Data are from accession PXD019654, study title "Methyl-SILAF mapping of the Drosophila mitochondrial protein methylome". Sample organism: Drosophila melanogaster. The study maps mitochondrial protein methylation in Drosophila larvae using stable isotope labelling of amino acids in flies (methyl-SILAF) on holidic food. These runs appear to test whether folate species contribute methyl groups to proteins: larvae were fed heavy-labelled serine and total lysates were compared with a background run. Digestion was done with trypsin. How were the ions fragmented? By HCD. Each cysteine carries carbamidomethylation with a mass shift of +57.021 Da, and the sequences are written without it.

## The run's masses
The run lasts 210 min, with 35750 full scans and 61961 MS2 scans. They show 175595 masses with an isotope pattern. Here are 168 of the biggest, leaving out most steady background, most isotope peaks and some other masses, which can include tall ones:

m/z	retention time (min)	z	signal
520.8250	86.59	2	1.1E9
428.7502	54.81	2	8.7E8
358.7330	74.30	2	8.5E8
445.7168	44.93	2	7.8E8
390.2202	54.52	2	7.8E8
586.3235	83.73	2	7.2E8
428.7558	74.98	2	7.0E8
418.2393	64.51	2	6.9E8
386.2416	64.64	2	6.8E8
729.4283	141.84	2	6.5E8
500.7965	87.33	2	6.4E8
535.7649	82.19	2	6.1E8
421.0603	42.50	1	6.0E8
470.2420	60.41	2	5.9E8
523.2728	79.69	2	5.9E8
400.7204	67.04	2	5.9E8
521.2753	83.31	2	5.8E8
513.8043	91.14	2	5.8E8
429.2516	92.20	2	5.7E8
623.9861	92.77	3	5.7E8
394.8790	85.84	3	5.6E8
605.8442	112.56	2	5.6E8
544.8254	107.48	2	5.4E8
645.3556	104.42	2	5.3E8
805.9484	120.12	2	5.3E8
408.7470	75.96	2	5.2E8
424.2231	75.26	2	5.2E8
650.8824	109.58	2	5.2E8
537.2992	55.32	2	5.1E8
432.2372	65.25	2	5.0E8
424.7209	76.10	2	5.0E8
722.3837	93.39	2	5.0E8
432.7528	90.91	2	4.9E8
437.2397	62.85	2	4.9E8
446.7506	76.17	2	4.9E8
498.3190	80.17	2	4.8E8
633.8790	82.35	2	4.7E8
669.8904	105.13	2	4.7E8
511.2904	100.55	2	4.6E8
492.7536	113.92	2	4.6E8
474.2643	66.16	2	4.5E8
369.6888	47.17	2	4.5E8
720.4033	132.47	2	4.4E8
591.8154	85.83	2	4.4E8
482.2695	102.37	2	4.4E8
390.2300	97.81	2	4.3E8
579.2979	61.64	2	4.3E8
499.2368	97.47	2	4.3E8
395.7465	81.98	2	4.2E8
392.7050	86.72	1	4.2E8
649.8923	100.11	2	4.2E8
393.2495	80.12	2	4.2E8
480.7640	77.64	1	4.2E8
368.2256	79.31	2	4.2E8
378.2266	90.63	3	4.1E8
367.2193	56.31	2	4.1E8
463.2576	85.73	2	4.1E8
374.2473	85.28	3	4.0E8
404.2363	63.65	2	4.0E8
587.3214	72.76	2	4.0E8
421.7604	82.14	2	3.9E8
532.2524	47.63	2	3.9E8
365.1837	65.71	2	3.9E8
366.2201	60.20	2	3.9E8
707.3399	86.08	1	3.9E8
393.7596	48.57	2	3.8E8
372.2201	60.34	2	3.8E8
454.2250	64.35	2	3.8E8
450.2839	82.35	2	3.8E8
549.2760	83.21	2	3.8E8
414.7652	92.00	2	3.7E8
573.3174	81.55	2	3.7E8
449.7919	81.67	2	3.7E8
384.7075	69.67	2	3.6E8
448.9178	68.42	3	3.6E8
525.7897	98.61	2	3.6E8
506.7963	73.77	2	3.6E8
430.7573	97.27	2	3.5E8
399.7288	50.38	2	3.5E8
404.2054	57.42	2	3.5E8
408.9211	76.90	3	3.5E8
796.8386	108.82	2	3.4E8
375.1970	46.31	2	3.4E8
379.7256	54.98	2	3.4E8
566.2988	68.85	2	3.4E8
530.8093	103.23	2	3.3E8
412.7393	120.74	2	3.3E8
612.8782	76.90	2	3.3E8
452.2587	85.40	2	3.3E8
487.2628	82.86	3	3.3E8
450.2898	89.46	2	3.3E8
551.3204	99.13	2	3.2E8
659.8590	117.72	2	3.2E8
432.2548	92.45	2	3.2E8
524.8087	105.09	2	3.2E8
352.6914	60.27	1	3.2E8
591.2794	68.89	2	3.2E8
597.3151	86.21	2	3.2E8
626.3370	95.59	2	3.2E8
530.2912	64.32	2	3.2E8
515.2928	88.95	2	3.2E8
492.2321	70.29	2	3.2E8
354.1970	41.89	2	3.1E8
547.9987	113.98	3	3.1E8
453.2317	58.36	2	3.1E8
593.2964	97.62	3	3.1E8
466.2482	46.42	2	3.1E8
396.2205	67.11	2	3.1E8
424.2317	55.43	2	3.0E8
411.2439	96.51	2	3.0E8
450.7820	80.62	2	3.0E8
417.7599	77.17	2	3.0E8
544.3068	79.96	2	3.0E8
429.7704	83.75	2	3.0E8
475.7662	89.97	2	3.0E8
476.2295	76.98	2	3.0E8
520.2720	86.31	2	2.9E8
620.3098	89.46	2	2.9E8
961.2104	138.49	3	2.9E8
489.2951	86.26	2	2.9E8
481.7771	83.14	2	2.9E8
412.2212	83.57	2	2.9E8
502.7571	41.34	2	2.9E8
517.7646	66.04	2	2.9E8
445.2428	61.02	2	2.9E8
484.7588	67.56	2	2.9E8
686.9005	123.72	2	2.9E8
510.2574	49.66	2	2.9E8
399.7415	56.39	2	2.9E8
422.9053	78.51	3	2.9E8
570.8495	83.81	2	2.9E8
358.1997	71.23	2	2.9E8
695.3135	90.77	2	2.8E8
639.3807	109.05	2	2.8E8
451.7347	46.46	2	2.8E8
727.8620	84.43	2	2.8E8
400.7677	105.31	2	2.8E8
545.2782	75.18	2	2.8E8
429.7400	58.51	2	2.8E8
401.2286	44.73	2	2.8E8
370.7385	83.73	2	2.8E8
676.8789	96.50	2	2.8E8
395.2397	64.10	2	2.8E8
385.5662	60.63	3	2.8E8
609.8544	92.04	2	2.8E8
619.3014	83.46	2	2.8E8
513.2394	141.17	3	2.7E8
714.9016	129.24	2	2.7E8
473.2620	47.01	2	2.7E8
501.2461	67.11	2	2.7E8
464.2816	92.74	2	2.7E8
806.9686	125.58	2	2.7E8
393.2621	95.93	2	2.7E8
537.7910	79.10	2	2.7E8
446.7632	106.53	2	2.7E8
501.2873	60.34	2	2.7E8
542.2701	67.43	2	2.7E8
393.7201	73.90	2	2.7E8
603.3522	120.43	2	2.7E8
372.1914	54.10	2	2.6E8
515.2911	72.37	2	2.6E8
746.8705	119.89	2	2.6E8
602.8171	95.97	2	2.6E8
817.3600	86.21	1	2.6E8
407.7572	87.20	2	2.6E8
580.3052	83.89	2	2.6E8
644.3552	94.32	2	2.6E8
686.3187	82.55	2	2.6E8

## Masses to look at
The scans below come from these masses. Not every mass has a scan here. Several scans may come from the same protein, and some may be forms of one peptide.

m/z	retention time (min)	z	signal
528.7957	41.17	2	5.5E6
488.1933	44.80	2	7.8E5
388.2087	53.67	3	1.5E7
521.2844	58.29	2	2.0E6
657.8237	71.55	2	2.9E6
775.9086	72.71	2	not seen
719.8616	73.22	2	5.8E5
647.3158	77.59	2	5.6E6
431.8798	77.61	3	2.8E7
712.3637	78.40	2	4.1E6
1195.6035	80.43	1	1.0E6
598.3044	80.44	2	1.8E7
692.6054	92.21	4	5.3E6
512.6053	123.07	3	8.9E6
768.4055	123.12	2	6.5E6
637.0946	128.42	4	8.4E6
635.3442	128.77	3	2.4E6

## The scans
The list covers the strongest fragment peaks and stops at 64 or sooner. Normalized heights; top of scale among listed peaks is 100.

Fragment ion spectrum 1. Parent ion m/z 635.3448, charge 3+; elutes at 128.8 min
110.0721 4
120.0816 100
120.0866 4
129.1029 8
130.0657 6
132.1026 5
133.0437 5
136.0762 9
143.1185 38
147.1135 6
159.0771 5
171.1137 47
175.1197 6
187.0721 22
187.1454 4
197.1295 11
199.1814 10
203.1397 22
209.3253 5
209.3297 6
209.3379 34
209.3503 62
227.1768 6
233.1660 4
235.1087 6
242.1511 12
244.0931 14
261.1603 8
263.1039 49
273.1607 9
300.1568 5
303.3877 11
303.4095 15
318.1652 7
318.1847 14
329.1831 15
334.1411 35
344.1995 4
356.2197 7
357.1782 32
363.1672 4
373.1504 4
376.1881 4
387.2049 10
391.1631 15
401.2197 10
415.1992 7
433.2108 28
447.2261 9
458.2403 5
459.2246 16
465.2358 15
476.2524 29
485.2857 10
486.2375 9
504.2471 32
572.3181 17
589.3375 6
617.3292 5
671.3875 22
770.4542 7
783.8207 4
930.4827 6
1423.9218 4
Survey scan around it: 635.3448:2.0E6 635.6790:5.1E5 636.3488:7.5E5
Likeliest peptide: LLELFGAGTACVVSPVNR with an M+1 precursor
Conf.: 0.90
Matched peaks:
120.08	imm. F
671.39	y6+
572.32	y5+
318.18	int(LFG)
485.29	y4+
199.18	a2+
447.23	int(ELFG)
356.22	b3+
770.45	y7+
930.48	y8+
175.12	y1+
227.18	b2+
133.04	imm. C(cam)

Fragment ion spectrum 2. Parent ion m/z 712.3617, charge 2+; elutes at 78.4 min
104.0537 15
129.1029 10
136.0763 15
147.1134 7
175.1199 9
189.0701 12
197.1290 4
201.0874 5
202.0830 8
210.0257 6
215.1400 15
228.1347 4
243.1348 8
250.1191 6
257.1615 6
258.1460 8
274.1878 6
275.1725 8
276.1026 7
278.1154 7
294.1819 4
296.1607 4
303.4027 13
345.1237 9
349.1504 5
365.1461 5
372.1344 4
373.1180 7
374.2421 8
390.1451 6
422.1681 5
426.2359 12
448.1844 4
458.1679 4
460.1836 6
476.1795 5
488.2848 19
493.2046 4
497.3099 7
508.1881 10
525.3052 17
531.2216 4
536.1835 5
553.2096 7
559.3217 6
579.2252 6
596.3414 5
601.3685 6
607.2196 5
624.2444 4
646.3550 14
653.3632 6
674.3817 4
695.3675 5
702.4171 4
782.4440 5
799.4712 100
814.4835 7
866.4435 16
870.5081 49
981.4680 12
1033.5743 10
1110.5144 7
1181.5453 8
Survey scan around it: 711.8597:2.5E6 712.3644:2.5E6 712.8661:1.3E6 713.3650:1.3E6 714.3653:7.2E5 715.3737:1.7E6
Likeliest peptide: MGSNYAPTINVQK with an M+1 precursor
Conf.: 0.99
Matched peaks:
799.47	y7+
870.51	y8+
488.28	y4+
525.31	int(PTINV)
104.05	imm. M
136.08	imm. Y
215.14	int(TI)
189.07	b2+
426.24	int(PTIN)
129.10	y1-H2O+
1033.57	y9+
275.17	y2+
202.08	int(SN)
374.24	y3+
258.15	y2-NH3+
553.21	b5+
276.10	b3+
147.11	y1+
373.12	b4-NH3+
278.12	int(NY)
250.12	int(NY-CO)
257.16	y2-H2O+
601.37	y5+
390.15	b4+
653.36	int(PTINVQ)
782.44	y7-NH3+
349.15	int(NYA)
607.22	b6-NH3+
365.15	int(SNY)
422.17	int(GSNY)
536.18	b5-NH3+
624.24	b6+
228.13	int(IN)
702.42	y6+
197.13	int(TI-H2O)
372.13	b4-H2O+

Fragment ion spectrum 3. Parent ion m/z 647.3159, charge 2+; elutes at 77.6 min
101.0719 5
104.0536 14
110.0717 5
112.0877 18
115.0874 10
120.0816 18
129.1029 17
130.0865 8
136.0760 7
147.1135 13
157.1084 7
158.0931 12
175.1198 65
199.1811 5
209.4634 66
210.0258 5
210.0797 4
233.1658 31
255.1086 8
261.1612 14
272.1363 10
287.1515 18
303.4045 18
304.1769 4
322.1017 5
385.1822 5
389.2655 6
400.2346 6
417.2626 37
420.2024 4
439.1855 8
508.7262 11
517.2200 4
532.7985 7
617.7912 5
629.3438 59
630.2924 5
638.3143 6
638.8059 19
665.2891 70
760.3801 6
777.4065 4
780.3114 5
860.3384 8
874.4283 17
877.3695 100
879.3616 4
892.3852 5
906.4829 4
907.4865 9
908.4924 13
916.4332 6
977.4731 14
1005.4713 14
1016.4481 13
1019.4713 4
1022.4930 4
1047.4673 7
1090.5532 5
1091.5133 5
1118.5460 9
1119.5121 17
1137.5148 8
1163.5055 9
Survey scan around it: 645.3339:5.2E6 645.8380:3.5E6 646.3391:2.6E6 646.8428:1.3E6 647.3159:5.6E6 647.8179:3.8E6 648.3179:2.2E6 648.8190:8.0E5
Likeliest peptide: IFRPDMNMNR
Conf.: 0.99
Matched peaks:
877.37	y7+
665.29	y5+
175.12	y1+
629.34	b5+
417.26	b3+
233.17	a2+
638.81	precursor-NH3++
112.09	imm. R-NH3
120.08	imm. F
874.43	b7+
1119.51	b9+
977.47	a8+
104.05	imm. M
1005.47	b8+
261.16	b2+
1016.45	y8-NH3+
158.09	y1-NH3+
508.73	y8-NH3++
272.14	y2-NH3+
1163.51	y9-NH3+
860.34	y7-NH3+
439.19	y7++
157.11	y1-H2O+
389.27	a3+
400.23	b3-NH3+
638.31	precursor-H2O++
760.38	b6+
780.31	y6+
1091.51	a9+
304.18	int(FR)
517.22	y4-NH3+
420.20	y3+

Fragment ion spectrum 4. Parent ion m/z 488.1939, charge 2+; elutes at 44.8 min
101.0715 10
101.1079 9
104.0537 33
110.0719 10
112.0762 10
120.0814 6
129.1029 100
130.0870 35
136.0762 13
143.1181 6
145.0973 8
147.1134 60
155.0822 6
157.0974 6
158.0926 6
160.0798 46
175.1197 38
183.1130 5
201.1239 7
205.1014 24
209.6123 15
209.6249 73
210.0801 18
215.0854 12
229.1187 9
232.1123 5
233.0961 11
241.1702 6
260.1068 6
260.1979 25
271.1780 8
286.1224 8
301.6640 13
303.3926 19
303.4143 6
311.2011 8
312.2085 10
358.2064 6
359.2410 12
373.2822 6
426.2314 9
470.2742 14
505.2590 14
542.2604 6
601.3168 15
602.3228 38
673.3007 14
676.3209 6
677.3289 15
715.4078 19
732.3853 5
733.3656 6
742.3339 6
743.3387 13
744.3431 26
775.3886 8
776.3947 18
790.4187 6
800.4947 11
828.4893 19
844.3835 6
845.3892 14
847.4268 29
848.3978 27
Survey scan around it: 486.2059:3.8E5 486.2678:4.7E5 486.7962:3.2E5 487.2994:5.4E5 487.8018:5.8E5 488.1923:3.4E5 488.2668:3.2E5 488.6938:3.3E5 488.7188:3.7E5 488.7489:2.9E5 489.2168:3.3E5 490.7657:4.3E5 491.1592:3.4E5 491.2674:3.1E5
Likeliest peptide: no reliable match

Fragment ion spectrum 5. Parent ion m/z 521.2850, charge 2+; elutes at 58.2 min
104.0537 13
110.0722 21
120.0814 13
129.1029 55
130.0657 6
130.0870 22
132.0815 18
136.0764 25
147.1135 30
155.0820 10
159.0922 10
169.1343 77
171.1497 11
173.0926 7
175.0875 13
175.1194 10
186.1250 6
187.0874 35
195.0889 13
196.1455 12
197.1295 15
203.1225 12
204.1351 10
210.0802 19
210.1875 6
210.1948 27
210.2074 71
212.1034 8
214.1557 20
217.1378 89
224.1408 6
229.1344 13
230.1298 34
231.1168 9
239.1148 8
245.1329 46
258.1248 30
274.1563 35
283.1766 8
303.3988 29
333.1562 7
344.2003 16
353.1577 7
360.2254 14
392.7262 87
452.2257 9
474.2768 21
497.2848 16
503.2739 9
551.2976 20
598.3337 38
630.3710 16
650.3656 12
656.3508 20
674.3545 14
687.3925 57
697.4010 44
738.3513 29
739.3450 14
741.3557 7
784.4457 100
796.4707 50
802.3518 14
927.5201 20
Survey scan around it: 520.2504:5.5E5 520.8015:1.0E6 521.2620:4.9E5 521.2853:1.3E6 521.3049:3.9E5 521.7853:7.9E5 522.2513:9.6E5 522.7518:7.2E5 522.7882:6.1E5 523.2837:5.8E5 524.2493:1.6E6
Likeliest peptide: AWPGGVGNRK
Conf.: 0.99
Matched peaks:
784.45	y8+
392.73	y8++
687.39	y7+
129.10	y1-H2O+
230.13	a2+
147.11	y1+
258.12	b2+
130.09	y1-NH3+
474.28	y4+
344.20	y7++
630.37	y6+
159.09	imm. W
212.10	int(PGG)

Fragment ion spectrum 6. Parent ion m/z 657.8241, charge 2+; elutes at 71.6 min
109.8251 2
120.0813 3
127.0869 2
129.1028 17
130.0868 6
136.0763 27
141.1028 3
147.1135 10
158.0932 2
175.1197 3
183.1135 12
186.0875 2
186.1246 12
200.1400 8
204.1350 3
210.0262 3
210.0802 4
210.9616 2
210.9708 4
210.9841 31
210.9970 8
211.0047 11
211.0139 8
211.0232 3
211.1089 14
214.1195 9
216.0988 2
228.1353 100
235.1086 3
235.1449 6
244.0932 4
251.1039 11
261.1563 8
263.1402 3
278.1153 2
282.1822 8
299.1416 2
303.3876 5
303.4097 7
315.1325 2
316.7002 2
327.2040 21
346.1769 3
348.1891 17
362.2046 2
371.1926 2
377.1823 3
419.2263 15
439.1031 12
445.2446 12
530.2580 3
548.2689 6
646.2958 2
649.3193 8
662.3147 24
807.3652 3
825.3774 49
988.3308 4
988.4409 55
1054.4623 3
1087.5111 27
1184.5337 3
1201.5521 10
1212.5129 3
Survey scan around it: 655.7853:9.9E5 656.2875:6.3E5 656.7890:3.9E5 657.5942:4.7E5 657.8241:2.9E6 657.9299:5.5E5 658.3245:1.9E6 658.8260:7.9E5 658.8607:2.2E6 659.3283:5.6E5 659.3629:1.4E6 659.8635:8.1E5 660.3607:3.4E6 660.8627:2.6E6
Likeliest peptide: INVYYNEASGGK
Conf.: 0.99
Matched peaks:
228.14	b2+
988.44	y9+
825.38	y8+
1087.51	y10+
136.08	imm. Y
662.31	y7+
327.20	b3+
129.10	y1-H2O+
348.19	y4+
419.23	y5+
211.11	b2-NH3+
186.12	y2-H2O+
147.11	y1+
1201.55	y11+
214.12	int(NV)
261.16	y3+
200.14	a2+
235.14	int(VY-CO)
548.27	y6+
130.09	y1-NH3+
244.09	int(NE)
263.14	int(VY)
204.14	y2+
807.37	y8-H2O+
530.26	y6-H2O+
377.18	int(NVY)
1184.53	y11-NH3+
315.13	int(NEA)
278.12	int(YN)
216.10	int(ASG)

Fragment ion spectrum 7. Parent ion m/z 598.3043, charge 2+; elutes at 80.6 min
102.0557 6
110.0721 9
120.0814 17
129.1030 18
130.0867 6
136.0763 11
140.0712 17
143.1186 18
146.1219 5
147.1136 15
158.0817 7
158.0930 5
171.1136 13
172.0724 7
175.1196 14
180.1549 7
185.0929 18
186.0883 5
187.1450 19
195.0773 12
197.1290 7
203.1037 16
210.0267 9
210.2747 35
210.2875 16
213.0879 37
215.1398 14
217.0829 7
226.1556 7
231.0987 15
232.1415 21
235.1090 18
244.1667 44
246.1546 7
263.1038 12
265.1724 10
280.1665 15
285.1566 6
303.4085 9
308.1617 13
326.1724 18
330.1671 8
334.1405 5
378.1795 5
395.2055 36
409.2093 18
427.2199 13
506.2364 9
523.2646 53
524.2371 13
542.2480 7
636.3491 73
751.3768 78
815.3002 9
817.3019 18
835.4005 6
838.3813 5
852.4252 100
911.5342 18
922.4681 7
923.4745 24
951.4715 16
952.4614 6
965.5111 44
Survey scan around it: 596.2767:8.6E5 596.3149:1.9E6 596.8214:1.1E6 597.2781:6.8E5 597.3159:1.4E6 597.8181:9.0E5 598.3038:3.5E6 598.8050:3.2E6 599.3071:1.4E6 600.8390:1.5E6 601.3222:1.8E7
Likeliest peptide: ETLTDIQYGR
Conf.: 0.99
Matched peaks:
852.43	y7+
751.38	y6+
636.35	y5+
523.26	y4+
965.51	y8+
213.09	b2-H2O+
395.21	y3+
232.14	y2+
187.15	int(TL-CO)
326.17	b3-H2O+
203.10	a2+
231.10	b2+
215.14	int(TL)
175.12	y1+
427.22	b4-H2O+
136.08	imm. Y
506.24	y4-NH3+
330.17	int(LTD)
217.08	int(TD)
197.13	int(TL-H2O)
542.25	b5-H2O+
835.40	y7-NH3+
102.06	a1+
158.09	y1-NH3+
378.18	y3-NH3+

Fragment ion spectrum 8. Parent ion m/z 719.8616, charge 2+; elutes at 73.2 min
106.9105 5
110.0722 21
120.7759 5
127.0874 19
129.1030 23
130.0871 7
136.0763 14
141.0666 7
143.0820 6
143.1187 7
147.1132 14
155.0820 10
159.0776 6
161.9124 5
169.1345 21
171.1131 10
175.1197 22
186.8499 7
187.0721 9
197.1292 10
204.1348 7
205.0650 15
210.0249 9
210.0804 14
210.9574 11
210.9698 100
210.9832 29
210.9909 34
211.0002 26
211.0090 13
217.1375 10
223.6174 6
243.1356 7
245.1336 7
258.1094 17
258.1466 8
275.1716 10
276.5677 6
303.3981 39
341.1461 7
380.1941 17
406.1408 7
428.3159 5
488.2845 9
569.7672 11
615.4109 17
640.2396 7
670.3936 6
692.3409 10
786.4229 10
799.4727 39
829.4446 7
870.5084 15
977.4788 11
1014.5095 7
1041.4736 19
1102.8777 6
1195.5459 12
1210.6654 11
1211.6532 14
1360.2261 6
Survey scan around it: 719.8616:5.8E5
Likeliest peptide: M[Oxidation]GSNYAPTINVQK
Conf.: 0.90
Matched peaks:
799.47	y7+
129.10	y1-H2O+
870.51	y8+
205.07	b2+
147.11	y1+
136.08	imm. Y
275.17	y2+
488.28	y4+
258.15	y2-NH3+
130.09	y1-NH3+
406.14	b4+
141.07	b2-CH4SO+
640.24	b6+

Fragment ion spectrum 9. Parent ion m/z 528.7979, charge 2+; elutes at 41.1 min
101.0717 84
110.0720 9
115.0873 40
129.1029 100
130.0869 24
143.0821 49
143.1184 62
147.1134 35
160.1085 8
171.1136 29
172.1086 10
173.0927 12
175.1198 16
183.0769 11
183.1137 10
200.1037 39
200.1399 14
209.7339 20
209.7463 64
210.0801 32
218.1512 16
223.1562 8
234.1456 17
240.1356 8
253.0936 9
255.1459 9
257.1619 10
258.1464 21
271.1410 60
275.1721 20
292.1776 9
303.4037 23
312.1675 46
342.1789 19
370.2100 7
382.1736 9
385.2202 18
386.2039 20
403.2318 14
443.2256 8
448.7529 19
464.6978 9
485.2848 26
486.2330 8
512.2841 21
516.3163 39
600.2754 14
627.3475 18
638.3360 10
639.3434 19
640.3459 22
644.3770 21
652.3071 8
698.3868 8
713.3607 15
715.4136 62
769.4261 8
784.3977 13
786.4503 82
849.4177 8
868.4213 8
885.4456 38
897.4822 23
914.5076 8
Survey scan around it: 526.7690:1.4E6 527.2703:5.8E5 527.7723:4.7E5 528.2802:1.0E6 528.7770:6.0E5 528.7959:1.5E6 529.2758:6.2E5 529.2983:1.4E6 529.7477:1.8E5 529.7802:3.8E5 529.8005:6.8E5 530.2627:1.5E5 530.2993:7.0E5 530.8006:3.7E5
Likeliest peptide: AAQAAQLQQK
Conf.: 0.99
Matched peaks:
129.10	y1-H2O+
101.07	imm. Q
786.45	y7+
715.41	y6+
271.14	b3+
143.08	b2+
115.09	a2+
516.32	y4+
147.11	y1+
130.09	y1-NH3+
897.48	y8-NH3+
644.38	y5+
258.15	y2-NH3+
386.20	y3-NH3+
275.17	y2+
342.18	b4+
385.22	y3-H2O+
627.35	y5-NH3+
403.23	y3+
257.16	y2-H2O+
698.39	y6-NH3+
914.51	y8+
769.43	y7-NH3+
370.21	int(QLQ)

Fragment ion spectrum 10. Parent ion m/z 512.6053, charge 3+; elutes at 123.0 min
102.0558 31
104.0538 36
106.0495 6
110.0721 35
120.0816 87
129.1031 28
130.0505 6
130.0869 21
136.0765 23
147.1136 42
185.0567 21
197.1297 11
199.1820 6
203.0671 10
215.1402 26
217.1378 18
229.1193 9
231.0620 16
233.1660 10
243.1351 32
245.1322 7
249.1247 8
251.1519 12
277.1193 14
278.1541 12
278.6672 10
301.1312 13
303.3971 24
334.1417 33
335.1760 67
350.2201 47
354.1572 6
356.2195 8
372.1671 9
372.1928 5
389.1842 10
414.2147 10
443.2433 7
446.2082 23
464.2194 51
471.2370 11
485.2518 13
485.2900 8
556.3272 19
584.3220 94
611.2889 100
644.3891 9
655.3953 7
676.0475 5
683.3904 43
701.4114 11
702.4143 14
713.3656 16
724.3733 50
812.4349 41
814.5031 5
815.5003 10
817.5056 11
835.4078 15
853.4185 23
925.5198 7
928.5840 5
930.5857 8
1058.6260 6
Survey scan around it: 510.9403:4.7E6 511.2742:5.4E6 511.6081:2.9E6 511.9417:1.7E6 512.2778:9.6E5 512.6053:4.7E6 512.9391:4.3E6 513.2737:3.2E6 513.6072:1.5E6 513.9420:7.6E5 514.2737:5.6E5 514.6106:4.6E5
Likeliest peptide: VLHYAVELFEGMK
Conf.: 0.99
Matched peaks:
611.29	y5+
584.32	b5+
120.08	imm. F
335.18	y3+
464.22	y4+
724.37	y6+
350.22	b3+
683.39	b6+
147.11	y1+
812.43	b7+
104.05	imm. M
110.07	imm. H
334.14	int(FEG)
243.14	int(EL)
102.06	imm. E
129.10	y1-H2O+
215.14	int(EL-CO)
136.08	imm. Y
446.21	y4-H2O+
853.42	y7+
130.09	y1-NH3+
556.33	a5+
835.41	y7-H2O+
277.12	int(FE)
485.25	int(LHYA)
301.13	int(HY)
278.15	y2+
251.15	int(LH)
471.24	int(HYAV)
414.21	int(LHY)
229.12	int(VE)
372.17	int(HYA)
249.12	int(FE-CO)
925.52	b8+
655.40	a6+

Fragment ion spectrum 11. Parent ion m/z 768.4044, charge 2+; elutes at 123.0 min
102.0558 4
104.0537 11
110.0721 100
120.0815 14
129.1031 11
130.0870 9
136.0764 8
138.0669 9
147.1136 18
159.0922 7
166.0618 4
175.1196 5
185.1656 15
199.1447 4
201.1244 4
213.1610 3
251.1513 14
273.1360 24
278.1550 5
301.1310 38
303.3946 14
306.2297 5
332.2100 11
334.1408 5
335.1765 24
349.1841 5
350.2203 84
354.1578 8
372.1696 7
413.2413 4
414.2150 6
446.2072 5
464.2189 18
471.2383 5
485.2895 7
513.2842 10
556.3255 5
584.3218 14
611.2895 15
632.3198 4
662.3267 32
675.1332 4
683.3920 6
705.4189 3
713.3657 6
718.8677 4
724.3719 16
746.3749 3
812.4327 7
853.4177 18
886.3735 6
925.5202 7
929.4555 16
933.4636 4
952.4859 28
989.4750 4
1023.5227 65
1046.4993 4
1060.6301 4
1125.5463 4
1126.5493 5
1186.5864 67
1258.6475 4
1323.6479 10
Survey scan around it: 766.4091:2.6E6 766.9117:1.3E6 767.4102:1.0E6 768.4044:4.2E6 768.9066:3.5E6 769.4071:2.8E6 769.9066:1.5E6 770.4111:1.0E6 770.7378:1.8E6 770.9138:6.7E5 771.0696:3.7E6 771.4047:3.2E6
Same neutral mass as scan 10, in a different charge state and at about the same time. Shared peaks include that scan's b8+, y1+, y2+, y3+, y4+, y5+, y6+ and y7+.
Likeliest peptide: VLHYAVELFEGMK
Conf.: 0.99
Matched peaks:
110.07	imm. H
350.22	b3+
1186.59	y10+
1023.52	y9+
301.13	int(HY)
662.33	y11++
952.49	y8+
273.14	int(HY-CO)
335.18	y3+
853.42	y7+
147.11	y1+
464.22	y4+
724.37	y6+
611.29	y5+
185.17	a2+
120.08	imm. F
584.32	b5+
251.15	int(LH)
129.10	y1-H2O+
104.05	imm. M
332.21	b3-H2O+
513.28	b4+
1323.65	y11+
130.09	y1-NH3+
136.08	imm. Y
812.43	b7+
485.29	a4+
925.52	b8+
372.17	int(HYA)
414.22	int(LHY)
683.39	b6+
334.14	int(FEG)
278.16	y2+
446.21	y4-H2O+
556.33	a5+
471.24	int(HYAV)
102.06	imm. E
413.24	int(AVEL)
1258.65	b11+
718.87	y12++
213.16	b2+

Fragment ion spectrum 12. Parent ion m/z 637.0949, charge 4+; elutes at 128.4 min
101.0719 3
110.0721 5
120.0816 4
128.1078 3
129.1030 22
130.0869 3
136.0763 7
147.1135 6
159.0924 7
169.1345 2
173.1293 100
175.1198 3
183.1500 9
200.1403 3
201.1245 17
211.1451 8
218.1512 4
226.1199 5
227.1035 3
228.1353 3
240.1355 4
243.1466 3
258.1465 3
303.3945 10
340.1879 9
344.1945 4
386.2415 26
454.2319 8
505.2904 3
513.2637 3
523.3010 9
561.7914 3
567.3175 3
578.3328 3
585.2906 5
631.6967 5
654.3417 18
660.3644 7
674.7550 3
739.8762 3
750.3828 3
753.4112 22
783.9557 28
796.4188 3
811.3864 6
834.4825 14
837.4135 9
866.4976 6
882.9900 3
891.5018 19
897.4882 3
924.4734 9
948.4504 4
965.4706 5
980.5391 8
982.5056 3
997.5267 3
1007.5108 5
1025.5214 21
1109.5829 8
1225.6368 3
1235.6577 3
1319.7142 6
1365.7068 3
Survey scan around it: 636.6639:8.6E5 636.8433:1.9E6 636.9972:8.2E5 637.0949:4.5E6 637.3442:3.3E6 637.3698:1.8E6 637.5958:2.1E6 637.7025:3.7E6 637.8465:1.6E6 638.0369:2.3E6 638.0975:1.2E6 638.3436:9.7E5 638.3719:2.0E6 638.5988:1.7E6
Likeliest peptide: SLGGWQRPEITPLENLVMHPAAK with an M+1 precursor
Conf.: 0.99
Matched peaks:
173.13	a2+
386.24	y4+
753.41	y7+
129.10	y1-H2O+
654.34	y6+
201.12	b2+
183.15	int(PL-CO)
523.30	y5+
340.19	int(PEI)
980.54	y9+
211.15	int(PL)
1109.58	y10+
454.23	int(PLEN)
660.36	y12++
159.09	imm. W
147.11	y1+
866.50	y8+
1319.71	y12+
110.07	imm. H
240.14	b3-H2O+
218.15	y2+
130.09	y1-NH3+
228.14	int(NL)
200.14	y2-H2O+
567.32	int(PLENL)
101.07	imm. Q
1225.64	b11+
258.15	b3+
227.10	int(PE)

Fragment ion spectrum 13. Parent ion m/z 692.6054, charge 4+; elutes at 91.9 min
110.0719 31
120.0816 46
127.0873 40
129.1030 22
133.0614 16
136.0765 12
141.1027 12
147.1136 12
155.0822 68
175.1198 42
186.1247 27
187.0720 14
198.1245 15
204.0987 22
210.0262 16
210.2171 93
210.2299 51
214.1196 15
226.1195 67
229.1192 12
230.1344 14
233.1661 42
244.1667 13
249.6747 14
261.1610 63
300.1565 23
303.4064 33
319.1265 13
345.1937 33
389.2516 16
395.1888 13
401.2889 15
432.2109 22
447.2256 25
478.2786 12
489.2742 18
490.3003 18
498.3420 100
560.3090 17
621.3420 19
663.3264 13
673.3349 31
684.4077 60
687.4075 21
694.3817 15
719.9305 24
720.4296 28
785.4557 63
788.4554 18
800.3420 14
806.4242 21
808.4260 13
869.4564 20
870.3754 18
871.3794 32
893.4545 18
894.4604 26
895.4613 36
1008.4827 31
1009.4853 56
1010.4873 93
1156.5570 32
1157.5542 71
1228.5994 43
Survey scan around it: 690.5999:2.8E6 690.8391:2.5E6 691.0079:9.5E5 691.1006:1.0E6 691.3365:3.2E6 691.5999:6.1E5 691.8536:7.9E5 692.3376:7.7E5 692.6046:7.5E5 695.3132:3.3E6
Likeliest peptide: LTTPTYGDLNHLVSLTM[Oxidation]SGVTTCLR with an M+1 precursor
Conf.: 0.60
Close rivals: another sequence or form (confidence 0.40)
Matched peaks:
175.12	y1+
110.07	imm. H
894.46	y16-NH3++
447.23	y8++
806.42	y7+
893.45	y8+
136.08	imm. Y

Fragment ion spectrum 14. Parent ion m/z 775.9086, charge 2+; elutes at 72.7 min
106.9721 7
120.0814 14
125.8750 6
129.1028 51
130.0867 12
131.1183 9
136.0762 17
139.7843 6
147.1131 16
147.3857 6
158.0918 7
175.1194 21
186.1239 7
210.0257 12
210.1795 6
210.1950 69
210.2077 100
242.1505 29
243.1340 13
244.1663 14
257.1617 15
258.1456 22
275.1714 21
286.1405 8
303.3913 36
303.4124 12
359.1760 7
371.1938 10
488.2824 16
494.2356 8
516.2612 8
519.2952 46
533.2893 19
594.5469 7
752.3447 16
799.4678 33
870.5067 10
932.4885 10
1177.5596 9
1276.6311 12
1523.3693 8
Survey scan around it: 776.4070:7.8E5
Against scan 8, the neutral mass is about 112.09 Da heavier. Shared peaks include that scan's y1+, y2+, y4+, y7+ and y8+. Moved by the same mass: that scan's b6+ to 752.34 (b7+ here).
Likeliest peptide: KMGSNYAPTINVQK
Conf.: 0.90
Matched peaks:
129.10	y1-H2O+
799.47	y7+
258.15	y2-NH3+
275.17	y2+
136.08	imm. Y
752.34	b7+
488.28	y4+
147.11	y1+
257.16	y2-H2O+
130.09	y1-NH3+
1276.63	b12+
870.51	y8+
1177.56	b11+

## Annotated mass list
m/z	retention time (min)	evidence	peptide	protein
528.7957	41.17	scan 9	AAQAAQLQQK	Bcat
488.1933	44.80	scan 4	unknown	-
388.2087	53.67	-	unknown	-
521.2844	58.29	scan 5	AWPGGVGNRK	Bcat
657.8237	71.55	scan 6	INVYYNEASGGK	betaTub56D
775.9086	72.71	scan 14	KMGSNYAPTINVQK	Bcat
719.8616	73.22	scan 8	M[Oxidation]GSNYAPTINVQK	Bcat
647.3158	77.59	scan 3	IFRPDMNMNR	Bcat
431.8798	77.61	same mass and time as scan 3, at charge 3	IFRPDMNMNR	Bcat
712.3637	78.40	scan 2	MGSNYAPTINVQK with an M+1 precursor	Bcat
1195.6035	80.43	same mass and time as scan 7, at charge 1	ETLTDIQYGR	Bcat
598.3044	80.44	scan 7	ETLTDIQYGR	Bcat
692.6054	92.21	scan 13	LTTPTYGDLNHLVSLTM[Oxidation]SGVTTCLR with an M+1 precursor (uncertain)	betaTub56D, if the peptide is right
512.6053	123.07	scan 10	VLHYAVELFEGMK	Bcat
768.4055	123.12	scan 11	VLHYAVELFEGMK	Bcat
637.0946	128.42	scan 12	SLGGWQRPEITPLENLVMHPAAK with an M+1 precursor	Bcat
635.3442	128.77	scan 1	LLELFGAGTACVVSPVNR with an M+1 precursor	Bcat

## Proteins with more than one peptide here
- Scans 1, 2, 3, 5, 7, 8, 9, 10, 11, 12 and 14: 9 peptides of Branched-chain-amino-acid aminotransferase (Bcat, Q9VYD5). These scans cover residues 37-46, 121-156, 167-176, 270-292, 382-399 and 424-433 of its 443 residues.